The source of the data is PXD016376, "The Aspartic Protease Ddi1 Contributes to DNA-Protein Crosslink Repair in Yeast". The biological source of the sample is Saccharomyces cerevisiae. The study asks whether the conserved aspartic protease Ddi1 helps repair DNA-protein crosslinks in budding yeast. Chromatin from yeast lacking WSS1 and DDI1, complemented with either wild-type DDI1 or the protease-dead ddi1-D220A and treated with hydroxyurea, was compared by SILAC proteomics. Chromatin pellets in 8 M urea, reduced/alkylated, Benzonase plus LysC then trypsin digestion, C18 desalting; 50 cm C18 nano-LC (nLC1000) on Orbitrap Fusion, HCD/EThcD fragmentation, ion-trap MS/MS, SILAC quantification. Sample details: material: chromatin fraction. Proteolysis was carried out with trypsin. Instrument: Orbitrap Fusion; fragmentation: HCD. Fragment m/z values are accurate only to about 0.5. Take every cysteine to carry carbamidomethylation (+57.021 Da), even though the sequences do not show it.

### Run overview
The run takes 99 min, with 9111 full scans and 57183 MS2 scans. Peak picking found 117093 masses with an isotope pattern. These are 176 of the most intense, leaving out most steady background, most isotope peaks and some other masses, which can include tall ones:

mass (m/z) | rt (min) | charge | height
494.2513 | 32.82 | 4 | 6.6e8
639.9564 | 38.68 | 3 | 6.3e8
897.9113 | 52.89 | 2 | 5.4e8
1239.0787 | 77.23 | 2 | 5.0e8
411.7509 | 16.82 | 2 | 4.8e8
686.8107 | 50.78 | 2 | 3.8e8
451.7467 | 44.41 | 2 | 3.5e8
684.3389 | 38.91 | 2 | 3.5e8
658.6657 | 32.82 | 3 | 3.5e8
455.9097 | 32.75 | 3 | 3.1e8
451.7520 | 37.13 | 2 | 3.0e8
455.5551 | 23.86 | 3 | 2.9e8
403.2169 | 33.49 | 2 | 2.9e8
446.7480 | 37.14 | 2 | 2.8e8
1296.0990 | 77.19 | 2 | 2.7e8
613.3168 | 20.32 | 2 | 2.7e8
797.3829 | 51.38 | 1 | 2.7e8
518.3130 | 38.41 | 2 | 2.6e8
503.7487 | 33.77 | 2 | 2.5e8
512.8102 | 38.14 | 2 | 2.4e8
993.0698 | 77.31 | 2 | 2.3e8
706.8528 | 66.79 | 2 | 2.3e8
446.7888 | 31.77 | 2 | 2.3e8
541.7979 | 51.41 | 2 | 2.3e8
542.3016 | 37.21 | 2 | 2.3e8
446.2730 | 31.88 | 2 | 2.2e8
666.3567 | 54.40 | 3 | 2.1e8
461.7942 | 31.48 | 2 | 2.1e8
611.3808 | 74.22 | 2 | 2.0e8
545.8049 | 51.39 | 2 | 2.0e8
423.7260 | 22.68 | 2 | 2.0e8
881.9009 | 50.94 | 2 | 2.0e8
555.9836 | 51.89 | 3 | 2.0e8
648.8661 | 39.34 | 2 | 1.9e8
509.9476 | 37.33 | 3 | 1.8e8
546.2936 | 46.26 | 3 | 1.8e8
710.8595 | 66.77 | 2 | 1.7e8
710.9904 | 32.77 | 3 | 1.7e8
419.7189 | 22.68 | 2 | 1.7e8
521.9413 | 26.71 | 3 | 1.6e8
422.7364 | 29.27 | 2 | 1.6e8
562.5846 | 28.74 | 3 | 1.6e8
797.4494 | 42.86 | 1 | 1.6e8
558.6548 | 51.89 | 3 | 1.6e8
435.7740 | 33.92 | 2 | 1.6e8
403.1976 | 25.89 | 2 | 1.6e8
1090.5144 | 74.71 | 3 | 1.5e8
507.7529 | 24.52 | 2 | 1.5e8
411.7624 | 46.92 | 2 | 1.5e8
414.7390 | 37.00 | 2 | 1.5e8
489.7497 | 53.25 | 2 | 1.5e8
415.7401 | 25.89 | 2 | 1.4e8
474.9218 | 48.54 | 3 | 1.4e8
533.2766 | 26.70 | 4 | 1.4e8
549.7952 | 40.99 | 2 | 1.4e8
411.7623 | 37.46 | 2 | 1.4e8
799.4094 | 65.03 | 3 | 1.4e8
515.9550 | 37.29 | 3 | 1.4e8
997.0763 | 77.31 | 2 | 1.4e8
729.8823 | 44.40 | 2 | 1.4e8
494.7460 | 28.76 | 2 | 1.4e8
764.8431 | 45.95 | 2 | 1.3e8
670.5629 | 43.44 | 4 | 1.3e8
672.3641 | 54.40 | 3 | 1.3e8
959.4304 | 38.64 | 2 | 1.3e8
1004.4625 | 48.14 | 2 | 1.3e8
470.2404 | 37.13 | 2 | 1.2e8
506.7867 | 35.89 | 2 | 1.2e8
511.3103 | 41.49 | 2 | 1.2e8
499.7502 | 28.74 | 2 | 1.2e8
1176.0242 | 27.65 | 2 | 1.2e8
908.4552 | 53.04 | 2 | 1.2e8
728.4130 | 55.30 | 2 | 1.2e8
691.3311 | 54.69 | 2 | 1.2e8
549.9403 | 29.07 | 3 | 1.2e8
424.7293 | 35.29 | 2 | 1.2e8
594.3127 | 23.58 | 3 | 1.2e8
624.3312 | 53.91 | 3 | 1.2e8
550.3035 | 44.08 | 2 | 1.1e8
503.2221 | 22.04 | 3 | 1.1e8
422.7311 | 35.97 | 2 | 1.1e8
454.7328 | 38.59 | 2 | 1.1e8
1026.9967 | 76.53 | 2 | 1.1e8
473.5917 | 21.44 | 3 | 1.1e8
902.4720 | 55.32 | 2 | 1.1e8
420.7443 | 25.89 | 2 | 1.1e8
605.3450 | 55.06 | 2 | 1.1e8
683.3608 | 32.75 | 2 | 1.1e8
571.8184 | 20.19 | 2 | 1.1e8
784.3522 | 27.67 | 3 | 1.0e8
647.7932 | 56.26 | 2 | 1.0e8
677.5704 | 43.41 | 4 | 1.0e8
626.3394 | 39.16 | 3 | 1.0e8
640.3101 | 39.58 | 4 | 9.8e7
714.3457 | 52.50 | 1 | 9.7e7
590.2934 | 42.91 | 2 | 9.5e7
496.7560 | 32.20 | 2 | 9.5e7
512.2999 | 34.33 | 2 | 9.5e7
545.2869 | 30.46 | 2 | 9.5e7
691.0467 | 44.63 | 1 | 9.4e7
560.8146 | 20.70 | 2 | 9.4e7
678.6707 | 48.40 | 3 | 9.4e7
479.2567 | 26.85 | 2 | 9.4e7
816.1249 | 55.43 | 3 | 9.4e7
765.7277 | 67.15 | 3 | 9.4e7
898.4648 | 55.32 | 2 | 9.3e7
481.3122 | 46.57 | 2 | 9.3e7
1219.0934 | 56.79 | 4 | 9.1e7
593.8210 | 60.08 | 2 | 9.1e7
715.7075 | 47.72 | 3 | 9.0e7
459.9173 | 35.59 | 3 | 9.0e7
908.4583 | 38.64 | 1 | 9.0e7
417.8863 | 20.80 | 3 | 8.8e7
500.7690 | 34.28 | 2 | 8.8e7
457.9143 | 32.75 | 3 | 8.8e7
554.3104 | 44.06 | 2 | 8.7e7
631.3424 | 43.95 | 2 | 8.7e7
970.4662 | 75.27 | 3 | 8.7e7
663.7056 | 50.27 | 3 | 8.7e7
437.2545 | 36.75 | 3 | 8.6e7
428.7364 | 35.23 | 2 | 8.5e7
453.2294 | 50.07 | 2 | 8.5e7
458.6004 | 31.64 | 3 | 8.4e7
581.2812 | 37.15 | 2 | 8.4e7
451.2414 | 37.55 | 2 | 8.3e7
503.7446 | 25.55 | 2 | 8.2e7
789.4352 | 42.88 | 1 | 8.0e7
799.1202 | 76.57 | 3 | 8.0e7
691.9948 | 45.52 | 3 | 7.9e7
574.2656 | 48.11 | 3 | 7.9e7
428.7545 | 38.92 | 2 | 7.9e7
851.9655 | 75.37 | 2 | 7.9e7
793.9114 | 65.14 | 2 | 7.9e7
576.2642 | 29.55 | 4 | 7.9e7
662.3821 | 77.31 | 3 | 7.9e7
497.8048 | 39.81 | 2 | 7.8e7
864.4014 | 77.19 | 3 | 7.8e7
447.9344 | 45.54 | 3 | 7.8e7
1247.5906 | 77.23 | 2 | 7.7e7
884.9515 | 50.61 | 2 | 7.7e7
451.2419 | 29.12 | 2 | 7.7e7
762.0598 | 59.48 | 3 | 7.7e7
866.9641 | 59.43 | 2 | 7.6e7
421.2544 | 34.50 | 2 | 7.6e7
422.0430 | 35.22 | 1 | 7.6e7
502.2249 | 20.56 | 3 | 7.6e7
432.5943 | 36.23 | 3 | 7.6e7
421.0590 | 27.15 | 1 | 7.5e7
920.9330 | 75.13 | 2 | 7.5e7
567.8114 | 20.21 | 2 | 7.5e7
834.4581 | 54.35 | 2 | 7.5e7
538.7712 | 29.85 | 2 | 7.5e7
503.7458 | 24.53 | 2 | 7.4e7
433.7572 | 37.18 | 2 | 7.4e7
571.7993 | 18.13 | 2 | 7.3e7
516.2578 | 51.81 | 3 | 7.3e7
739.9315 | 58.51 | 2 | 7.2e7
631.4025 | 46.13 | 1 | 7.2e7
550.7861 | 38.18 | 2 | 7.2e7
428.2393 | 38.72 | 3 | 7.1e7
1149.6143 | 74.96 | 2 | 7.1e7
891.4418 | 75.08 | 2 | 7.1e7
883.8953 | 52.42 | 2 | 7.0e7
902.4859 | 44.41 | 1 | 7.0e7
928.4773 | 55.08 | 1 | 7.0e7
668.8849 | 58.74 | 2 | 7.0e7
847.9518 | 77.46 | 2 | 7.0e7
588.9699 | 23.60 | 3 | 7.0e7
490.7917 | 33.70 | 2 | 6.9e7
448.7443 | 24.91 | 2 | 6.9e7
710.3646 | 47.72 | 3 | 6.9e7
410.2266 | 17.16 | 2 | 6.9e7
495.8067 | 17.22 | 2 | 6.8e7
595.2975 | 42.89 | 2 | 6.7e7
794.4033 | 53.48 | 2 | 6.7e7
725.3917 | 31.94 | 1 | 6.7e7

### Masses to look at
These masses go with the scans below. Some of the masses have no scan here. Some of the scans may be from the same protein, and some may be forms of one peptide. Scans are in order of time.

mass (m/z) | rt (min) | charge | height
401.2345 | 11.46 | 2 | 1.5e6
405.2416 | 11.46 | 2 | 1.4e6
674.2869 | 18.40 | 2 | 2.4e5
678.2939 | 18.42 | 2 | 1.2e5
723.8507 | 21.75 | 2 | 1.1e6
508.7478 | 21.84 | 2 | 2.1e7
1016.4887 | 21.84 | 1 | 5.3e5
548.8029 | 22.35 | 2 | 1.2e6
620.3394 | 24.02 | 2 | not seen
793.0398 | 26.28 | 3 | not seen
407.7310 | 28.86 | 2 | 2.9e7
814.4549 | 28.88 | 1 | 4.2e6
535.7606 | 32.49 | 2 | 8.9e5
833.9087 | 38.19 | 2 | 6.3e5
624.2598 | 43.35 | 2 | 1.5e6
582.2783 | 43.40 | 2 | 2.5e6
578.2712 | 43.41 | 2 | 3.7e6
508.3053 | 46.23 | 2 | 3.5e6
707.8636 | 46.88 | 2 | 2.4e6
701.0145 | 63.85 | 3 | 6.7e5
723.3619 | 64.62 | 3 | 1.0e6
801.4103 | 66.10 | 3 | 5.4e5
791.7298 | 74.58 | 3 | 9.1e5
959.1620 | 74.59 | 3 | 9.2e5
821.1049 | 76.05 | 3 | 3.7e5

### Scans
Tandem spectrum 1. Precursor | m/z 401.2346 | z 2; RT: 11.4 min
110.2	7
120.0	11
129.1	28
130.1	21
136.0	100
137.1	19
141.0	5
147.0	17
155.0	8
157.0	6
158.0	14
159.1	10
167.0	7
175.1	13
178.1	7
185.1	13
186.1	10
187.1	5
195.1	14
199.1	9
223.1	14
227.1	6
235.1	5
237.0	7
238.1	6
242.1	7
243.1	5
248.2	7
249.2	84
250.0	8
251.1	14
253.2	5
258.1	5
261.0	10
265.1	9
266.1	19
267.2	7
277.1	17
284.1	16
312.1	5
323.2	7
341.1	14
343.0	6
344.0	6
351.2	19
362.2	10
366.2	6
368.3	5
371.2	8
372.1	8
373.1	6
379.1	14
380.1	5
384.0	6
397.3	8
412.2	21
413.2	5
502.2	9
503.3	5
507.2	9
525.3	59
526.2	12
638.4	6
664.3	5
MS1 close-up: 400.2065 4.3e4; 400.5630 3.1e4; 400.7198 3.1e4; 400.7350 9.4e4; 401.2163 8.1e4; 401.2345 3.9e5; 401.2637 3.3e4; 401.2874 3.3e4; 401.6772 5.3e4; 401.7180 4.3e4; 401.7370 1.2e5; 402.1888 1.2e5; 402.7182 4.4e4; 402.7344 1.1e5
Fragment matches: 129.1 = y1-H2O | 147.0 = y1 | 249.2 = a2 | 266.1 = y2-H2O | 277.1 = b2 | 284.1 = y2 | 323.2 = y3-H2O | 341.1 = y3 | 362.2 = a3 | 412.2 = y4 | 413.2 = y4 iso1 | 525.3 = y5 | 526.2 = y5 iso1 | 638.4 = y6
Best hit: YIIAGHK - very strong, 99%
From: Eukaryotic translation initiation factor 3 subunit I (TIF34, P40217)

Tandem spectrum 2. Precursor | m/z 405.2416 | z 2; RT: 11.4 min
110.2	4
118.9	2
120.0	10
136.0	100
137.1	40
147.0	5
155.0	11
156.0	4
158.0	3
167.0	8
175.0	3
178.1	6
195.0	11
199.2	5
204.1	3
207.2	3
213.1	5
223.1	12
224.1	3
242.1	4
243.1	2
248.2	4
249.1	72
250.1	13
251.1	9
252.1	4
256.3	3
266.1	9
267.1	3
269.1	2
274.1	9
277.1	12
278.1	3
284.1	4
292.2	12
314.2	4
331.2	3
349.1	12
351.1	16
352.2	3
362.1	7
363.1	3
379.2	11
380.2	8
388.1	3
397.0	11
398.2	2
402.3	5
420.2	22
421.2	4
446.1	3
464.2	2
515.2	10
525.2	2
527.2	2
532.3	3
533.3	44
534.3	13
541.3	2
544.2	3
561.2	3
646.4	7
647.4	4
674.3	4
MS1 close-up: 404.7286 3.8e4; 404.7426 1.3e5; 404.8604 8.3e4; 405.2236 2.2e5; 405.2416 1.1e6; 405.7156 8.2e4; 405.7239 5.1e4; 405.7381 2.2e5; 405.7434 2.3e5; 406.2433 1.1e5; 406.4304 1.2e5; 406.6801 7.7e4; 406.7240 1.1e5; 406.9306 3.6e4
Compared with scan 1, the neutral mass is about 8.01 Da heavier. Shared peaks include scan 1's b2. Shifted by that mass: that scan's y1 to 155.0, y2 to 292.2, y3 to 349.1, y4 to 420.2, y5 to 533.3.
Fragment matches: 155.0 = y1 | 249.1 = a2 | 274.1 = y2-H2O | 277.1 = b2 | 292.2 = y2 | 331.2 = y3-H2O | 349.1 = y3 | 420.2 = y4 | 421.2 = y4 iso1 | 533.3 = y5 | 534.3 = y5 iso1 | 646.4 = y6
Best hit: YIIAGHK(+8) - very strong, 99%
From: Eukaryotic translation initiation factor 3 subunit I (TIF34, P40217)

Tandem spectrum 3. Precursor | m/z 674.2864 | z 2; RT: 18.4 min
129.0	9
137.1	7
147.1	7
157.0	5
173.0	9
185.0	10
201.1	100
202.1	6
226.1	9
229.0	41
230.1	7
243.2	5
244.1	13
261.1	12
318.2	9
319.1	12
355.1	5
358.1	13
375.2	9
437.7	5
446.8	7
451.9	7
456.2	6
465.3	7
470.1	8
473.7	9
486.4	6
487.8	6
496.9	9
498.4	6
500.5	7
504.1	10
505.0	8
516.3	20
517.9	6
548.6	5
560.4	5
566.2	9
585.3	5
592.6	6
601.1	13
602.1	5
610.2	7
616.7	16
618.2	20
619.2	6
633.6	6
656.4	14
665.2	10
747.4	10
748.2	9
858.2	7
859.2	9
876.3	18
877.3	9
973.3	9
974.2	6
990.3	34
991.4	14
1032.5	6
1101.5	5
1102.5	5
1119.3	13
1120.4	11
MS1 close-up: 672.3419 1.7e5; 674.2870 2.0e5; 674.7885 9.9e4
Fragment matches: 129.0 = y1-H2O | 147.1 = y1 | 201.1 = a2 | 229.0 = b2 | 244.1 = y2-NH3 | 261.1 = y2 | 358.1 = b3 | 375.2 = y3 | 504.1 = y4 | 560.4 = y9²⁺ | 601.1 = b5 | 602.1 = b5 iso1 | 616.7 = y10²⁺ | 618.2 = y5 | 619.2 = y5 iso1 | 665.2 = prec-H2O²⁺ | 747.4 = y6 | 858.2 = y7-H2O | 859.2 = y7-NH3 | 876.3 = y7 | 877.3 = y7 iso1 | 973.3 = b8 | 974.2 = b8 iso1 | 990.3 = y8 | 991.4 = y8 iso1 | 1101.5 = y9-H2O | 1102.5 = y9-NH3 | 1119.3 = y9 | 1120.4 = y9 iso1
Best hit: DLENEENENNK - very strong, 99%
From: DNA replication licensing factor MCM6 (MCM6, P53091)

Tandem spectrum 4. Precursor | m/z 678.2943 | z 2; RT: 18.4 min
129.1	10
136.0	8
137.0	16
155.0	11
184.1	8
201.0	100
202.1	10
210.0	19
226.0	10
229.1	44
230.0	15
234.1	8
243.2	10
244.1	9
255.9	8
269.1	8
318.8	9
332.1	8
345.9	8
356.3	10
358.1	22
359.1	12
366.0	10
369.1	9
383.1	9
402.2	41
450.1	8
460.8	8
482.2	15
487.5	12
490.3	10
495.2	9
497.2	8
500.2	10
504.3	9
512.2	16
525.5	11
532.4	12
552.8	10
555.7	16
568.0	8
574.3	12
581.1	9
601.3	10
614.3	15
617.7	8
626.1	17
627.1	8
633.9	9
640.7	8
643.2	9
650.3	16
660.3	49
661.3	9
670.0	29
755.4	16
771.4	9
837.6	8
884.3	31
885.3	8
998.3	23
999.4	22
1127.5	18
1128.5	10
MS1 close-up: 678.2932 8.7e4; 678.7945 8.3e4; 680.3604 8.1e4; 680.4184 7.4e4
Relative to scan 3, the neutral mass is about 8.02 Da heavier. Shared peaks include that scan's b2, b3 and b5. Moved by the same mass: that scan's y1 to 155.0, y2 to 269.1, y3 to 383.1, y4 to 512.2, y5 to 626.1.
Fragment matches: 137.0 = y1-H2O | 155.0 = y1 | 201.0 = a2 | 229.1 = b2 | 269.1 = y2 | 358.1 = b3 | 383.1 = y3 | 495.2 = y4-NH3 | 512.2 = y4 | 601.3 = b5 | 626.1 = y5 | 627.1 = y5 iso1 | 755.4 = y6 | 884.3 = y7 | 885.3 = y7 iso1 | 998.3 = y8 | 1127.5 = y9 | 1128.5 = y9 iso1
Best hit: DLENEENENNK(+8) - very strong, 99%
From: DNA replication licensing factor MCM6 (MCM6, P53091)

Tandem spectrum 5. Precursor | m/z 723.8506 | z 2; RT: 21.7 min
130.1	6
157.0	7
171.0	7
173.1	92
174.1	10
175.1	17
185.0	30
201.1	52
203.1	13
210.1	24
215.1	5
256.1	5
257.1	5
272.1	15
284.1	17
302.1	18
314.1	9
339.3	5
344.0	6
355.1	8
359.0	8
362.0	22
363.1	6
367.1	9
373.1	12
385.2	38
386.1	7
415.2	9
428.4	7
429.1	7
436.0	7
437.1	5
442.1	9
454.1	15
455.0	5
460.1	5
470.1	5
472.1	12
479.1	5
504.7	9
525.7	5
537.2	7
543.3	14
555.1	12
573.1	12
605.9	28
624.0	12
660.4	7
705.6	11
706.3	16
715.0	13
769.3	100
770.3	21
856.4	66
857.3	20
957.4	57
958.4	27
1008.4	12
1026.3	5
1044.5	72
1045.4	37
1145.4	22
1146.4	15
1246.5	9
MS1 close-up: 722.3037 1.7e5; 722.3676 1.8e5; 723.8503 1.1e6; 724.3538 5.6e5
Fragment matches: 173.1 = a2 | 185.0 = y1 | 201.1 = b2 | 284.1 = b3-H2O | 302.1 = b3 | 314.1 = y2 | 385.2 = b4-H2O or y6²⁺ | 415.2 = y3 | 472.1 = b5-H2O | 479.1 = y8²⁺ | 543.3 = y4 | 573.1 = y10²⁺ or b6-H2O | 624.0 = y11²⁺ | 660.4 = b7-H2O | 715.0 = prec-H2O²⁺ | 769.3 = y6 | 770.3 = y6 iso1 | 856.4 = y7 | 857.3 = y7 iso1 | 957.4 = y8 | 958.4 = y8 iso1 | 1026.3 = y9-H2O | 1044.5 = y9 | 1045.4 = y9 iso1 | 1145.4 = y10 | 1146.4 = y10 iso1 | 1246.5 = y11
Best hit: SITTSTSPEQTER(+10) - very strong, 99%
From: DNA replication licensing factor MCM6 (MCM6, P53091)

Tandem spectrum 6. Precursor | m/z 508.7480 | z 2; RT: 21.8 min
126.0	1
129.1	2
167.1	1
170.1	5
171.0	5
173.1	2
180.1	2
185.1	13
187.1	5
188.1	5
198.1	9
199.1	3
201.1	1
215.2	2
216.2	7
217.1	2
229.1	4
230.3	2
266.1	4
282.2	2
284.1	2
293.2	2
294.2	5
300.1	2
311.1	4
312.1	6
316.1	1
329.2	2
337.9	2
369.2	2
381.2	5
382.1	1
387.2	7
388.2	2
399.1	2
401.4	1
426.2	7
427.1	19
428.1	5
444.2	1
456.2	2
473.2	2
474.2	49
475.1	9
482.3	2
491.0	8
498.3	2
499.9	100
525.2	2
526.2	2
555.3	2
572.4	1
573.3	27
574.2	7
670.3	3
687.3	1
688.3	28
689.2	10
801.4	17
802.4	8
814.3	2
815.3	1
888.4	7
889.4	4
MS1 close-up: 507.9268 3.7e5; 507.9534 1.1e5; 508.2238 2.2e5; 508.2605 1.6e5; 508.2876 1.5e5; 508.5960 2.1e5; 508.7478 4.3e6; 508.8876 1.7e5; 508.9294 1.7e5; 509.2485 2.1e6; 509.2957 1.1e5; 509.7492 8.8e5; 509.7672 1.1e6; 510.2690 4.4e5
Fragment matches: 185.1 = y1 | 188.1 = a2 | 198.1 = b2-H2O | 216.2 = b2 | 282.2 = y2-H2O | 311.1 = b3-H2O | 312.1 = b3-NH3 | 329.2 = b3 | 387.2 = y3 | 388.2 = y3 iso1 | 426.2 = b4-H2O | 427.1 = b4-NH3 | 428.1 = b4-NH3 iso1 | 456.2 = y4-H2O | 474.2 = y4 | 475.1 = y4 iso1 | 499.9 = prec-H2O²⁺ | 573.3 = y5 | 574.2 = y5 iso1 | 670.3 = y6-H2O | 688.3 = y6 | 689.2 = y6 iso1 | 801.4 = y7 | 802.4 = y7 iso1 | 888.4 = y8 | 889.4 = y8 iso1
Best hit: QSLDVSSDR(+10) - very strong, 99%
From: Large ribosomal subunit protein uL24B (RPL26B, P53221) (or a close relative)

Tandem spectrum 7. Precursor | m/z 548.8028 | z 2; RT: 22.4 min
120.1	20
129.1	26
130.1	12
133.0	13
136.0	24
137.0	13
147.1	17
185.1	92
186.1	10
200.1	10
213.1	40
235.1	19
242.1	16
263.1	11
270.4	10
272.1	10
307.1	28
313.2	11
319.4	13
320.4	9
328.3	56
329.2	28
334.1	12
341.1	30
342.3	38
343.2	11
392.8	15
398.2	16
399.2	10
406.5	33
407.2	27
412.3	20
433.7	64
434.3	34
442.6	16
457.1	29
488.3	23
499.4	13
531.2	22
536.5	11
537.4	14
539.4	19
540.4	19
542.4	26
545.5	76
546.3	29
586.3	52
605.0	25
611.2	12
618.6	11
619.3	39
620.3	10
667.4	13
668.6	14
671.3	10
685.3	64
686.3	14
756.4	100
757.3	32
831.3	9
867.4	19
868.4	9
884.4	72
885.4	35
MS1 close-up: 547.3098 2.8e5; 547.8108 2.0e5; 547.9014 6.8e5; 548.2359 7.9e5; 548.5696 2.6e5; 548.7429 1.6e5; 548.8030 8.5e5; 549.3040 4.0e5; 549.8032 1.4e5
Fragment matches: 185.1 = y1 or a2 | 213.1 = b2 | 272.1 = y2 | 313.2 = a3 | 329.2 = y3 | 341.1 = b3 | 412.3 = b4 | 457.1 = y4 | 499.4 = y9²⁺ | 586.3 = y5 | 685.3 = y6 | 686.3 = y6 iso1 | 756.4 = y7 | 757.3 = y7 iso1 | 867.4 = y8-NH3 | 868.4 = y8-NH3 iso1 | 884.4 = y8 | 885.4 = y8 iso1
Best hit: VLQAVEQGSR(+10) - very strong, 99%
From: Serine/threonine-protein kinase RIO2 (RIO2, P40160)

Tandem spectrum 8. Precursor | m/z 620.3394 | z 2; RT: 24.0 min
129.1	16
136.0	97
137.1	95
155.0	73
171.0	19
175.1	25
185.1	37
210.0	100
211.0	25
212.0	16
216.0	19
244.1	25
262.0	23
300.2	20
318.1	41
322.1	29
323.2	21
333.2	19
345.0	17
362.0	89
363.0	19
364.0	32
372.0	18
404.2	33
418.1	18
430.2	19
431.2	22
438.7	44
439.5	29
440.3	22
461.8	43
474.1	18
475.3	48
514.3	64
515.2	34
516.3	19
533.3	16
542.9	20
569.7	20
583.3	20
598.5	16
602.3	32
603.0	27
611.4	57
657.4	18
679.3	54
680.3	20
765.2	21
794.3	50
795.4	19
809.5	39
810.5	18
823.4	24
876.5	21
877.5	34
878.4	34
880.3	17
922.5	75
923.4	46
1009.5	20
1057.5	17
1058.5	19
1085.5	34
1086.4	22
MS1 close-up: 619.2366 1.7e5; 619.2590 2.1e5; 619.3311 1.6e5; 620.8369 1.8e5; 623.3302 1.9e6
Fragment matches: 136.0 = immonium Y | 155.0 = y1 | 171.0 = b2-H2O | 300.2 = y2-H2O | 318.1 = y2 | 431.2 = y3 | 461.8 = y7²⁺ or b8²⁺ | 569.7 = y9²⁺ | 583.3 = b5 | 611.4 = prec-H2O²⁺ | 657.4 = y5 | 809.5 = b7 | 810.5 = b7 iso1 | 823.4 = y6 | 922.5 = y7 | 923.4 = y7 iso1 | 1057.5 = a9 | 1085.5 = b9 | 1086.4 = b9 iso1
Best hit: TSEVR(+10)PELYK(+8) - very strong, 99%
From: DNA replication licensing factor MCM6 (MCM6, P53091)

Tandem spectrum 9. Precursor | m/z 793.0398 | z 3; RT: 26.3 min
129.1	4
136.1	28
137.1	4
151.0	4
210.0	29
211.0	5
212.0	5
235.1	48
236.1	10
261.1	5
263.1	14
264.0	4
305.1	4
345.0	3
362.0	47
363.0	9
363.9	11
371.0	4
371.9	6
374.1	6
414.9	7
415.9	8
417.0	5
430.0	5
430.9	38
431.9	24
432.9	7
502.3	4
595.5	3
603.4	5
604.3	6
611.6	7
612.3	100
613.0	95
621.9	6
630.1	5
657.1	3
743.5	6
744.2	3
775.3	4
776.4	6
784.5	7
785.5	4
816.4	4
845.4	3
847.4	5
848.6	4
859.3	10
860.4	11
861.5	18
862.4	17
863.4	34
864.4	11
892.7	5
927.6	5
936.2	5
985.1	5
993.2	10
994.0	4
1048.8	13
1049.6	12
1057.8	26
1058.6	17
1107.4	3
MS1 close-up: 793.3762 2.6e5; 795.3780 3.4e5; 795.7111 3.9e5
Fragment matches: none made
Best hit: none found

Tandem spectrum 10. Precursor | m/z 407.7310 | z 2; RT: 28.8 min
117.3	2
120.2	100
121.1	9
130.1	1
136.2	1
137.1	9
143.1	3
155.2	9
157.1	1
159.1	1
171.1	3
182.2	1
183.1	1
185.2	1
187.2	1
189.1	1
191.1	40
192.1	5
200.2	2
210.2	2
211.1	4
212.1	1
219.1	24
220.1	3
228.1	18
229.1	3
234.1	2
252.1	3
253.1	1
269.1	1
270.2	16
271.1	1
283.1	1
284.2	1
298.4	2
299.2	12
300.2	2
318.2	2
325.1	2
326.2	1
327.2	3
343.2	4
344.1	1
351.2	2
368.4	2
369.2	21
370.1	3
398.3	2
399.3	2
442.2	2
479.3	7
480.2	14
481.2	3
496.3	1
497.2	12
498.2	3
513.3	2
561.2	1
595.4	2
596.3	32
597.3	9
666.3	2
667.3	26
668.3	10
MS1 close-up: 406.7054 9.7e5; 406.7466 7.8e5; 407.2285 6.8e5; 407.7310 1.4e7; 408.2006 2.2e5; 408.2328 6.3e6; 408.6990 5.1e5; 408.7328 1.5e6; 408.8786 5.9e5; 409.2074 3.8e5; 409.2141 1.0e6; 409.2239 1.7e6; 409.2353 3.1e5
Fragment matches: 137.1 = y1-H2O | 155.2 = y1 | 191.1 = a2 | 219.1 = b2 | 252.1 = y2-H2O | 270.2 = y2 | 369.2 = y3 | 370.1 = y3 iso1 | 479.3 = y4-H2O | 480.2 = y4-NH3 | 481.2 = y4-NH3 iso1 | 497.2 = y4 | 498.2 = y4 iso1 | 596.3 = y5 | 597.3 = y5 iso1 | 667.3 = y6 | 668.3 = y6 iso1
Best hit: FAVQVDK(+8) - very strong, 99%
From: Large ribosomal subunit protein uL24B (RPL26B, P53221) (or a close relative)

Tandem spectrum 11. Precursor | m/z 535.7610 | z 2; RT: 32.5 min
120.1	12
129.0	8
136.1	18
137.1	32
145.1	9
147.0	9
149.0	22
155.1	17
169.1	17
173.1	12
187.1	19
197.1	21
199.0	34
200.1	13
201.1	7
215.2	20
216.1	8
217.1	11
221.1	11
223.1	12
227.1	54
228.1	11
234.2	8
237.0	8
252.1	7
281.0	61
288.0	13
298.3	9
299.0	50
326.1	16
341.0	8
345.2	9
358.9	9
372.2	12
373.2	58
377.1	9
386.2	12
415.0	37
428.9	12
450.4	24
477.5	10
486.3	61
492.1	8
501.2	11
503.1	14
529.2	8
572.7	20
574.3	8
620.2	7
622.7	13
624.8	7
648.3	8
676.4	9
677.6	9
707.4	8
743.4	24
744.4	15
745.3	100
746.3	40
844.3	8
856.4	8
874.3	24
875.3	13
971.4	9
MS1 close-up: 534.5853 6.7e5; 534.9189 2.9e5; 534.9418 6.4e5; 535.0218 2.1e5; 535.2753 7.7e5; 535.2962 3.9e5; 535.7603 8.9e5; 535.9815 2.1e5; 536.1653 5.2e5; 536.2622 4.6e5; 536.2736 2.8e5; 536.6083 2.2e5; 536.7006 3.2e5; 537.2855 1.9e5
Fragment matches: 120.1 = immonium F | 169.1 = a2 | 197.1 = b2 | 298.3 = a3 | 326.1 = b3 | 373.2 = y6²⁺ | 386.2 = y3 | 486.3 = y8²⁺ | 501.2 = y4 | 648.3 = y5 | 745.3 = y6 | 746.3 = y6 iso1 | 874.3 = y7 | 875.3 = y7 iso1 | 971.4 = y8
Best hit: VPEPFDNSR(+10) - very strong, 99%
From: Serine/threonine-protein kinase RIO2 (RIO2, P40160)

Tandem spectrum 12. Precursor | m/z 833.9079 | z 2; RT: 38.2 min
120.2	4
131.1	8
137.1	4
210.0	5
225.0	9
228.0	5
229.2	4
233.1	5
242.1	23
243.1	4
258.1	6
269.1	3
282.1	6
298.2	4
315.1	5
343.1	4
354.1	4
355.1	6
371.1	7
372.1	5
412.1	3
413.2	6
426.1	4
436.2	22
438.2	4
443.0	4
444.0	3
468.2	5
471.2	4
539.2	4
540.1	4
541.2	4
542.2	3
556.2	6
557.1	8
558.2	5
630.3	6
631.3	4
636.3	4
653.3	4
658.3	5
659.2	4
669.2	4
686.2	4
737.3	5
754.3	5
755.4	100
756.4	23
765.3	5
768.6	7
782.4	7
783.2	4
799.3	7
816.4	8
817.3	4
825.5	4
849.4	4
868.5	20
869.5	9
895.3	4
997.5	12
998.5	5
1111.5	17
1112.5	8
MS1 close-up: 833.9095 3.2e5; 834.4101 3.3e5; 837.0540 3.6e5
Fragment matches: 225.0 = b2-NH3 | 242.1 = b2 | 282.1 = y2 | 343.1 = a3 | 354.1 = b3-NH3 | 371.1 = b3 | 413.2 = y3 | 468.2 = b4-NH3 | 557.1 = y5 | 653.3 = b6-NH3 | 658.3 = y6 | 737.3 = y7-H2O | 755.4 = y7 | 756.4 = y7 iso1 | 782.4 = b7-NH3 | 783.2 = b7-NH3 iso1 | 799.3 = b7 | 868.5 = y8 | 869.5 = y8 iso1 | 895.3 = b8-NH3 | 997.5 = y9 | 998.5 = y9 iso1 | 1111.5 = y10 | 1112.5 = y10 iso1
Best hit: IQENANEIPTGSMPR(+10) - very strong, 99%
From: DNA replication licensing factor MCM6 (MCM6, P53091)

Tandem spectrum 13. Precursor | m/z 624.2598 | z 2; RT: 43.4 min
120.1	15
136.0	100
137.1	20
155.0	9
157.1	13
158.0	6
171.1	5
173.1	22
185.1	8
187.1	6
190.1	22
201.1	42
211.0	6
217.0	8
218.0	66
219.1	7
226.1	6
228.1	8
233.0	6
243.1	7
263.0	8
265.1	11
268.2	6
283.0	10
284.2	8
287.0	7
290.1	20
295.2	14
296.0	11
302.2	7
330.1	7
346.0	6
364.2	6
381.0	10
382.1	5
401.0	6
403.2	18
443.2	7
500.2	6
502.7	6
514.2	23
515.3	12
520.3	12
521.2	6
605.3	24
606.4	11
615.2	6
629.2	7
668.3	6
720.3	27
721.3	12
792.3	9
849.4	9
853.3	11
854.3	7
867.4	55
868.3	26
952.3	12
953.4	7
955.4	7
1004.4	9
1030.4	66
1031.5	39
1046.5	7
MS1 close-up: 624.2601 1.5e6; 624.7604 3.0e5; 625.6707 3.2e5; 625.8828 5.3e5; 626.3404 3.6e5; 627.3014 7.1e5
Fragment matches: 120.1 = immonium F | 136.0 = immonium Y | 155.0 = y1 | 190.1 = a2 | 218.0 = b2 | 302.2 = y2 | 381.0 = b3 | 403.2 = y3 | 605.3 = y5 | 606.4 = y5 iso1 | 720.3 = y6 | 721.3 = y6 iso1 | 849.4 = y7-H2O | 867.4 = y7 | 868.3 = y7 iso1 | 1030.4 = y8 | 1031.5 = y8 iso1
Best hit: GCYFDSDTFK(+8) - very strong, 99%
From: Probable oxidoreductase AIM17 (AIM17, P23180)

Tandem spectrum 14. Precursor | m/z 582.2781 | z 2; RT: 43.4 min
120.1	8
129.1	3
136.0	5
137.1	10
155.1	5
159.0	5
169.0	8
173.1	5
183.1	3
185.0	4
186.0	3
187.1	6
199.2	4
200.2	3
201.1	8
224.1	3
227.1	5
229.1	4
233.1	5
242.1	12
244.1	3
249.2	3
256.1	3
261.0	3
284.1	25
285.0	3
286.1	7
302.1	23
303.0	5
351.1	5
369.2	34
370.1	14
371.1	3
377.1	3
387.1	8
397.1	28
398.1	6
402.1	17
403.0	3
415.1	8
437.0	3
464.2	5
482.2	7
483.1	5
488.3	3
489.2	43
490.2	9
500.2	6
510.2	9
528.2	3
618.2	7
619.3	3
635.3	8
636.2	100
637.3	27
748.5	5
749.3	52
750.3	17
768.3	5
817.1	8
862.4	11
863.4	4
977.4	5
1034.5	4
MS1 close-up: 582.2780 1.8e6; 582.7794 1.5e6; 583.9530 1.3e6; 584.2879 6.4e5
Fragment matches: 120.1 = immonium F | 137.1 = y1-H2O | 155.1 = y1 | 159.0 = a2 | 169.0 = b2-H2O | 187.1 = b2 | 224.1 = y2-H2O | 242.1 = y2 | 284.1 = b3-H2O | 302.1 = b3 | 387.1 = a4 | 397.1 = b4-H2O | 402.1 = y3 | 403.0 = y3 iso1 | 415.1 = b4 | 489.2 = y4 | 490.2 = y4 iso1 | 500.2 = a5 | 510.2 = b5-H2O | 528.2 = b5 | 618.2 = y5-H2O | 636.2 = y5 | 637.3 = y5 iso1 | 749.3 = y6 | 750.3 = y6 iso1 | 862.4 = y7 | 863.4 = y7 iso1 | 977.4 = y8 | 1034.5 = y9
Best hit: EGDLLFSCSK(+8) - very strong, 99%
From: Eukaryotic translation initiation factor 3 subunit I (TIF34, P40217)

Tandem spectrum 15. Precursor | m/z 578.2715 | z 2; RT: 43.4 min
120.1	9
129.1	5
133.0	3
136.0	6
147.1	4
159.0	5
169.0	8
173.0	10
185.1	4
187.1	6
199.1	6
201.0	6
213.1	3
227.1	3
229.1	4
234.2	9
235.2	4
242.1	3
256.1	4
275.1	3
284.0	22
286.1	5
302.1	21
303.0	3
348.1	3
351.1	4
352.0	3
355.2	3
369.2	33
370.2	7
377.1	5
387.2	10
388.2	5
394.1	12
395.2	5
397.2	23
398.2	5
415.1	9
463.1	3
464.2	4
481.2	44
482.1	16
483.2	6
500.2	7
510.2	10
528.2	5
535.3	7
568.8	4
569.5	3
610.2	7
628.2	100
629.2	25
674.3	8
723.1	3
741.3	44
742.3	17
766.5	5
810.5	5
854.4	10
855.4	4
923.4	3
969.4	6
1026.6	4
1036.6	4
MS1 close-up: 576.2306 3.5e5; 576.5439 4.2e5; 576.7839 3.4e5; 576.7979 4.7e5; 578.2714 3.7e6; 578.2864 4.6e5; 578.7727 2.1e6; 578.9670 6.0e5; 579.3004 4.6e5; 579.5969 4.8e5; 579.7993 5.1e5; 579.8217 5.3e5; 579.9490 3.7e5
Compared with scan 14, this peptide measures about 8.01 Da lighter. Shared peaks include scan 14's b2, b3, b4 and b5. Shifted by that mass: scan 14's y1 to 147.1, y2 to 234.2, y3 to 394.1, y4 to 481.2, y5 to 628.2.
Fragment matches: 120.1 = immonium F | 129.1 = y1-H2O | 147.1 = y1 | 159.0 = a2 | 169.0 = b2-H2O | 187.1 = b2 | 234.2 = y2 | 284.0 = b3-H2O | 302.1 = b3 | 377.1 = y3-NH3 | 387.2 = a4 | 394.1 = y3 | 395.2 = y3 iso1 | 397.2 = b4-H2O | 415.1 = b4 | 463.1 = y4-H2O | 464.2 = y4-NH3 | 481.2 = y4 | 482.1 = y4 iso1 | 500.2 = a5 | 510.2 = b5-H2O | 528.2 = b5 | 610.2 = y5-H2O | 628.2 = y5 | 629.2 = y5 iso1 | 741.3 = y6 | 742.3 = y6 iso1 | 854.4 = y7 | 855.4 = y7 iso1 | 969.4 = y8 | 1026.6 = y9
Best hit: EGDLLFSCSK - very strong, 99%
From: Eukaryotic translation initiation factor 3 subunit I (TIF34, P40217)

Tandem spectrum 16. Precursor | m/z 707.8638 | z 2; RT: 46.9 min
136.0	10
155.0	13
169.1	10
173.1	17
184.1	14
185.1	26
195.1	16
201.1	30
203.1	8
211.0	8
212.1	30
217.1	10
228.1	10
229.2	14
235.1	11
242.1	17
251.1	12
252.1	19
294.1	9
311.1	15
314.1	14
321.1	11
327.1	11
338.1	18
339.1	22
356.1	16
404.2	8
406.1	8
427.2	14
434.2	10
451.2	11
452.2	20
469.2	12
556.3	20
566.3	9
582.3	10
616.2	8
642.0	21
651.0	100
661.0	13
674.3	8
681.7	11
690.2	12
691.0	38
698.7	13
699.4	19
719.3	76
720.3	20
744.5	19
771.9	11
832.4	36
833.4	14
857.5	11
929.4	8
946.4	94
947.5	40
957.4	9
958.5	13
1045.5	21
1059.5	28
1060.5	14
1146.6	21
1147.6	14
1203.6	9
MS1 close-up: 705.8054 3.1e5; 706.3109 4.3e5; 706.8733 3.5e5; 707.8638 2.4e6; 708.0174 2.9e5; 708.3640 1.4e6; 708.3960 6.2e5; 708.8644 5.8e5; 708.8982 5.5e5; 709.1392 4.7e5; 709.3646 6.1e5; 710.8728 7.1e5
Fragment matches: 136.0 = immonium Y | 184.1 = a2 | 185.1 = y1 | 195.1 = b2-NH3 | 212.1 = b2 | 251.1 = b3-H2O | 252.1 = b3-NH3 | 314.1 = y2 | 338.1 = b4-H2O | 339.1 = b4-NH3 | 356.1 = b4 | 427.2 = y3 | 451.2 = b5-H2O | 452.2 = b5-NH3 | 469.2 = b5 | 556.3 = y4 | 566.3 = b6-NH3 | 651.0 = y11²⁺ | 719.3 = y5 | 720.3 = y5 iso1 | 832.4 = y6 | 833.4 = y6 iso1 | 929.4 = y7-NH3 | 946.4 = y7 | 947.5 = y7 iso1 | 1059.5 = y8 | 1060.5 = y8 iso1 | 1146.6 = y9 | 1147.6 = y9 iso1 | 1203.6 = y10
Best hit: NPGSINIYEIER(+10) - very strong, 99%
From: Eukaryotic translation initiation factor 3 subunit I (TIF34, P40217)

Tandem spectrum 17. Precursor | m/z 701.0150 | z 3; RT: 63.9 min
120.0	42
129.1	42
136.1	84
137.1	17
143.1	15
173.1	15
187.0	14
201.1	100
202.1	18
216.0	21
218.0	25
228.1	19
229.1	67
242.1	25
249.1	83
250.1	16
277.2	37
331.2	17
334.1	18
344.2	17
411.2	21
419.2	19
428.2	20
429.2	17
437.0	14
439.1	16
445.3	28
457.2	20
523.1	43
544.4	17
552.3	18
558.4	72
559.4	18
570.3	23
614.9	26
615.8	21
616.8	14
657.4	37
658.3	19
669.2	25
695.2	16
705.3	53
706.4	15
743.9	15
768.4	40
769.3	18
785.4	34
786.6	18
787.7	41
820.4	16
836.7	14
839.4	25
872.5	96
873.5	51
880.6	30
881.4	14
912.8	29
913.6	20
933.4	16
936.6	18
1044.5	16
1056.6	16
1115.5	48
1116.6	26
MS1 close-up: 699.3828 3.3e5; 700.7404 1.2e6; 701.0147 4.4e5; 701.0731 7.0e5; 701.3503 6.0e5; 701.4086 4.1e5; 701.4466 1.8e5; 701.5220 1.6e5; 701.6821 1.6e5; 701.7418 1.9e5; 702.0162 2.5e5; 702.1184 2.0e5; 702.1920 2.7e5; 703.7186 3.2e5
Fragment matches: 120.0 = immonium F | 136.1 = immonium Y | 201.1 = a2 | 229.1 = b2 | 242.1 = y2 | 558.4 = y14³⁺ | 695.2 = prec-H2O³⁺ | 705.3 = y6 | 706.4 = y6 iso1 | 743.9 = y12²⁺ | 787.7 = y13²⁺ | 820.4 = y7 | 880.6 = y15²⁺ | 933.4 = y8
Best hit: DLLSVSYNEFIDPK(+8)DDSK(+8) - very strong, 99%
From: Probable oxidoreductase AIM17 (AIM17, P23180)

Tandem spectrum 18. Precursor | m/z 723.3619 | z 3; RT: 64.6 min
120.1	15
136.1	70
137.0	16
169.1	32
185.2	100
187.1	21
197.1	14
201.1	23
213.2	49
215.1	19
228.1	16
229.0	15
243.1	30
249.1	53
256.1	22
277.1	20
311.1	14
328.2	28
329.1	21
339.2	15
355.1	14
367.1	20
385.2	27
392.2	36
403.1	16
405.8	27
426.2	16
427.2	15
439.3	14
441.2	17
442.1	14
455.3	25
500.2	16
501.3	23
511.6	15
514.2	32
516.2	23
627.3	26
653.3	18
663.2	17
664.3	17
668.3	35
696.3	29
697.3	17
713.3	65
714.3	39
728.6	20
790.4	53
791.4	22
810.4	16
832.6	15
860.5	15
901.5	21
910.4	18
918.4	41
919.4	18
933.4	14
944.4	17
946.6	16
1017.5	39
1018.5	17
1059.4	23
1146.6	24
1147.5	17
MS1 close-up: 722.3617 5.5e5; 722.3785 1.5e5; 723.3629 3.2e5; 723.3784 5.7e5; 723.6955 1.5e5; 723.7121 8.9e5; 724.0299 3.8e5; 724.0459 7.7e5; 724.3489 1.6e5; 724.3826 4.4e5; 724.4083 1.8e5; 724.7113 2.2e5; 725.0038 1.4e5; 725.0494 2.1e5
Fragment matches: 136.1 = immonium Y | 185.2 = y1 | 249.1 = a2 | 277.1 = b2 | 385.2 = y3-H2O | 392.2 = b3 | 403.1 = y3 | 516.2 = y4 | 653.3 = y5 | 668.3 = y10²⁺ | 832.6 = y13²⁺ | 944.4 = y7 | 946.6 = y15²⁺ | 1059.4 = y8
Best hit: IYDLNTIYIDYQHLSMR(+10) - very strong, 99%
From: DNA replication licensing factor MCM6 (MCM6, P53091)

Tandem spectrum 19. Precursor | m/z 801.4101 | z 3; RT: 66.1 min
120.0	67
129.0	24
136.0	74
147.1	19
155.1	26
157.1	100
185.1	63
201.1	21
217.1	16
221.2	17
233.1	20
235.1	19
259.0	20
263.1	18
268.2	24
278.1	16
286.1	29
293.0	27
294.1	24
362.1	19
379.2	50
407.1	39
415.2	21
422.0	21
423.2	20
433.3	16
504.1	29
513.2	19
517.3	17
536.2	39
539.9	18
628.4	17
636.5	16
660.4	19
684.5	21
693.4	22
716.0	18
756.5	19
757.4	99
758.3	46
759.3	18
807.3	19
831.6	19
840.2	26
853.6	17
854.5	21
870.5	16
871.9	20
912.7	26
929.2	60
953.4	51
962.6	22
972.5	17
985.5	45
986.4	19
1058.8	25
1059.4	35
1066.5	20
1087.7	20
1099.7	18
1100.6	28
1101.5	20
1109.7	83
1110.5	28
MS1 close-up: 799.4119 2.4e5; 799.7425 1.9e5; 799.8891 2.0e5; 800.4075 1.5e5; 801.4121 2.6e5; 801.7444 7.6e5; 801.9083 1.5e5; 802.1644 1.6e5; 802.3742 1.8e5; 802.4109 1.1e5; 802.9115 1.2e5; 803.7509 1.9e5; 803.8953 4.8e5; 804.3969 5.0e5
Fragment matches: 120.0 = immonium F | 155.1 = y1 | 157.1 = a2 | 185.1 = b2 | 268.2 = b3-H2O | 286.1 = b3 | 379.2 = y6²⁺ | 415.2 = b4-H2O | 433.3 = b4 | 513.2 = y4 | 660.4 = y5 or b6 | 684.5 = b12-H2O²⁺ | 693.4 = b12²⁺ | 757.4 = y6 | 758.3 = y6 iso1 | 807.3 = y13²⁺ | 870.5 = y7 | 871.9 = y14²⁺ or b15²⁺ | 929.2 = y15²⁺ | 985.5 = y16²⁺ | 1059.4 = y17²⁺ | 1109.7 = y18²⁺
Best hit: AITFLNEGR(+10)EEDFIPFMQVK(+8) - very strong, 99%
From: ATP-dependent rRNA helicase SPB4 (SPB4, P25808)

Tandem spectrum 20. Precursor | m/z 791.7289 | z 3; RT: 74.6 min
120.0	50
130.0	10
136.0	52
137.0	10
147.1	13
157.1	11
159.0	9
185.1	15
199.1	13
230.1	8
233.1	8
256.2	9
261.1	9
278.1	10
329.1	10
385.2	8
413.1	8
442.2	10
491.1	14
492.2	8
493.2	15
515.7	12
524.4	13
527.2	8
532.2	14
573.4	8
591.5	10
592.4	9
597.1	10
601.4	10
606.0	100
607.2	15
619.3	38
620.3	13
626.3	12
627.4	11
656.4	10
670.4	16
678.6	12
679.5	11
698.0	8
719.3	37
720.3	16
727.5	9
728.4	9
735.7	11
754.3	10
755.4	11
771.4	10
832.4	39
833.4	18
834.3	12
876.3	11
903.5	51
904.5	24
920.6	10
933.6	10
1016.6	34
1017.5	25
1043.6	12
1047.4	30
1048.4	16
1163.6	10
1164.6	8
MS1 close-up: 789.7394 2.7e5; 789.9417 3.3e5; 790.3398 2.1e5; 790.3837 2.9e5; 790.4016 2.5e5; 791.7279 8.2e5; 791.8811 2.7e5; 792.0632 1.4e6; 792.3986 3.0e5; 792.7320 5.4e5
Fragment matches: 120.0 = immonium F | 130.0 = y1-NH3 | 136.0 = immonium Y | 147.1 = y1 | 256.2 = b2 | 261.1 = y2-NH3 | 278.1 = y2 | 385.2 = b3 | 491.1 = y4 | 524.4 = b9²⁺ | 532.2 = b4 | 573.4 = y10-H2O²⁺ | 606.0 = b10²⁺ | 619.3 = b5 | 620.3 = b5 iso1 | 670.4 = b11-H2O²⁺ | 719.3 = y6 | 720.3 = y6 iso1 | 735.7 = b12²⁺ | 771.4 = b13²⁺ | 832.4 = y7 | 833.4 = y7 iso1 | 876.3 = b7 | 903.5 = y8 | 904.5 = y8 iso1 | 1016.6 = y9 | 1017.5 = y9 iso1 | 1047.4 = b9 | 1163.6 = y10 | 1164.6 = y10 iso1
Best hit: RVEFSPCGNYFLAILDNVMK - very strong, 99%
From: Eukaryotic translation initiation factor 3 subunit I (TIF34, P40217)

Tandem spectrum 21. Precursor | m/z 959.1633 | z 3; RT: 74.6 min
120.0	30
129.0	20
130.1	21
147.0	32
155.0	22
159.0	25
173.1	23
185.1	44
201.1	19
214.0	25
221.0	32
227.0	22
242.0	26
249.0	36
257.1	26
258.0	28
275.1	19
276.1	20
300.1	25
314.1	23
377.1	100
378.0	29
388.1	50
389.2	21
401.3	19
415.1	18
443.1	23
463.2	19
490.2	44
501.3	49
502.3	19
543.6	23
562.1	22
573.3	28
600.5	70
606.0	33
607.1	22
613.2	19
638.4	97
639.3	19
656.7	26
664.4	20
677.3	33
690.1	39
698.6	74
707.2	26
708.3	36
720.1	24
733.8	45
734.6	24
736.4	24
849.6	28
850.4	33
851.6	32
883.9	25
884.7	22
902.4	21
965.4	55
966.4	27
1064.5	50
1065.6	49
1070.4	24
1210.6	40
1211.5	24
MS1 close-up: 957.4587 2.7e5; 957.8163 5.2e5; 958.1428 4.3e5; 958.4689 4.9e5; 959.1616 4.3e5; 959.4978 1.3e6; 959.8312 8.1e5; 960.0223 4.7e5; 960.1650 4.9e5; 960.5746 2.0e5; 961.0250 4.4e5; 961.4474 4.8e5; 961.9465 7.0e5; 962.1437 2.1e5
Fragment matches: 129.0 = y1-H2O | 130.1 = y1-NH3 | 147.0 = y1 | 159.0 = immonium W | 185.1 = b2 | 257.1 = y2-H2O | 275.1 = y2 | 314.1 = b3 | 388.1 = y3 | 501.3 = y4 | 502.3 = y4 iso1 | 600.5 = b11²⁺ | 656.7 = b12²⁺ | 664.4 = y5 | 707.2 = b13²⁺ | 733.8 = b14-H2O²⁺ | 850.4 = y6 | 965.4 = y7 | 966.4 = y7 iso1 | 1064.5 = y8 | 1070.4 = b10
Best hit: IAEVDREGAEELTAVDIVDWYLLQK - very strong, 99%
From: DNA replication licensing factor MCM6 (MCM6, P53091)

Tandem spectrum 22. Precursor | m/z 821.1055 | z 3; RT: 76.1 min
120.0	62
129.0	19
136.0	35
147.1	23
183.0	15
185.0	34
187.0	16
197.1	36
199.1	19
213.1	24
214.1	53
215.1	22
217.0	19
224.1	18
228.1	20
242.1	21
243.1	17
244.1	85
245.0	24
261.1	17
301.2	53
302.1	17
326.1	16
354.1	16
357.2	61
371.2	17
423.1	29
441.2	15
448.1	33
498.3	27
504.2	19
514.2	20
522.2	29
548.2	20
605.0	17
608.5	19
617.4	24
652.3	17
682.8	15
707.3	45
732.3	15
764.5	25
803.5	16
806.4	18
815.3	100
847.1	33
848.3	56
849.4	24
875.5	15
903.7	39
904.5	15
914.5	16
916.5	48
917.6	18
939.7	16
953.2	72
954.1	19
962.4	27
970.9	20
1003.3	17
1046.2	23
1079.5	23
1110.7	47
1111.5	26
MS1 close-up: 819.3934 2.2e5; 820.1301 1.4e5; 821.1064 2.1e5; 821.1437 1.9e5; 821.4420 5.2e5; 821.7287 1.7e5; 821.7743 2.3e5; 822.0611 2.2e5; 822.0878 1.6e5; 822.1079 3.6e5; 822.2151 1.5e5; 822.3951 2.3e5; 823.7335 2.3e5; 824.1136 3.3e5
Fragment matches: 120.0 = immonium F | 136.0 = immonium Y | 147.1 = y1 | 214.1 = a2 | 224.1 = b2-H2O | 242.1 = b2 | 354.1 = b3-NH3 | 357.2 = y3 | 371.2 = b3 | 441.2 = b4-NH3 | 504.2 = y4 | 617.4 = y5 | 682.8 = b12-H2O²⁺ | 732.3 = y6 | 764.5 = b13-H2O²⁺ | 803.5 = y13²⁺ | 815.3 = prec-H2O³⁺ | 847.1 = y14²⁺ | 903.7 = y15²⁺ | 916.5 = y8 | 917.6 = y8 iso1 | 953.2 = y16²⁺ | 1046.2 = y18²⁺ | 1079.5 = y9 | 1110.7 = y19²⁺
Best hit: QIESVVLSFLEHYPSDLFPIK - very strong, 99%
From: ATP-dependent rRNA helicase SPB4 (SPB4, P25808)

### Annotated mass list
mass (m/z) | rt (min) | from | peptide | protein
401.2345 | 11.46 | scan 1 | YIIAGHK | TIF34
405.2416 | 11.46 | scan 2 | YIIAGHK(+8) | TIF34
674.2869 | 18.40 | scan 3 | DLENEENENNK | MCM6
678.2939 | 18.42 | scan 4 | DLENEENENNK(+8) | MCM6
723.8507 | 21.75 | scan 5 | SITTSTSPEQTER(+10) | MCM6
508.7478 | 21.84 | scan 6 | QSLDVSSDR(+10) | RPL26B (or a close relative)
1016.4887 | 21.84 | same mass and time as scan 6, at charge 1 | QSLDVSSDR(+10) | RPL26B (or a close relative)
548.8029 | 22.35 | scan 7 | VLQAVEQGSR(+10) | RIO2
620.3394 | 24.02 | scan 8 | TSEVR(+10)PELYK(+8) | MCM6
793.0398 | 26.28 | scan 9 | no label | -
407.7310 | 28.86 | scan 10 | FAVQVDK(+8) | RPL26B (or a close relative)
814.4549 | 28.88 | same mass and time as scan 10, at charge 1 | FAVQVDK(+8) | RPL26B (or a close relative)
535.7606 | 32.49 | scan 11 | VPEPFDNSR(+10) | RIO2
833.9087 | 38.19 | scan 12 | IQENANEIPTGSMPR(+10) | MCM6
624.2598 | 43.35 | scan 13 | GCYFDSDTFK(+8) | AIM17
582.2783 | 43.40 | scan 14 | EGDLLFSCSK(+8) | TIF34
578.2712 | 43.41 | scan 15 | EGDLLFSCSK | TIF34
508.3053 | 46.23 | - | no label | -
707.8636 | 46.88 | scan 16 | NPGSINIYEIER(+10) | TIF34
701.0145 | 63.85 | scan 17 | DLLSVSYNEFIDPK(+8)DDSK(+8) | AIM17
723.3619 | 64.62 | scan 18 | IYDLNTIYIDYQHLSMR(+10) | MCM6
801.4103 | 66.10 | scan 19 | AITFLNEGR(+10)EEDFIPFMQVK(+8) | SPB4
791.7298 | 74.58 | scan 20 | RVEFSPCGNYFLAILDNVMK | TIF34
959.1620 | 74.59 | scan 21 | IAEVDREGAEELTAVDIVDWYLLQK | MCM6
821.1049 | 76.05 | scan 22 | QIESVVLSFLEHYPSDLFPIK | SPB4

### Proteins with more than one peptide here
- Scans 1, 2, 14, 15, 16 and 20: 4 peptides of Eukaryotic translation initiation factor 3 subunit I (TIF34, P40217). These scans cover residues 21-30, 98-129 and 167-173 of its 347 residues.
- Scans 3, 4, 5, 8, 12, 18 and 21: 6 peptides of DNA replication licensing factor MCM6 (MCM6, P53091). These scans cover residues 145-161, 249-261, 297-306, 361-375, 920-944 and 986-996 of its 1017 residues.
- Scans 6 and 10: 2 peptides of Large ribosomal subunit protein uL24B (RPL26B, P53221). These scans cover residues 4-12 and 78-84 of its 127 residues. Each could also come from a close relative.
- Scans 7 and 11: 2 peptides of Serine/threonine-protein kinase RIO2 (RIO2, P40160). These scans cover residues 18-27 and 176-184 of its 425 residues.
- Scans 13 and 17: 2 peptides of Probable oxidoreductase AIM17 (AIM17, P23180). These scans cover residues 158-175 and 442-451 of its 465 residues.
- Scans 19 and 22: 2 peptides of ATP-dependent rRNA helicase SPB4 (SPB4, P25808). These scans cover residues 98-118 and 370-389 of its 606 residues.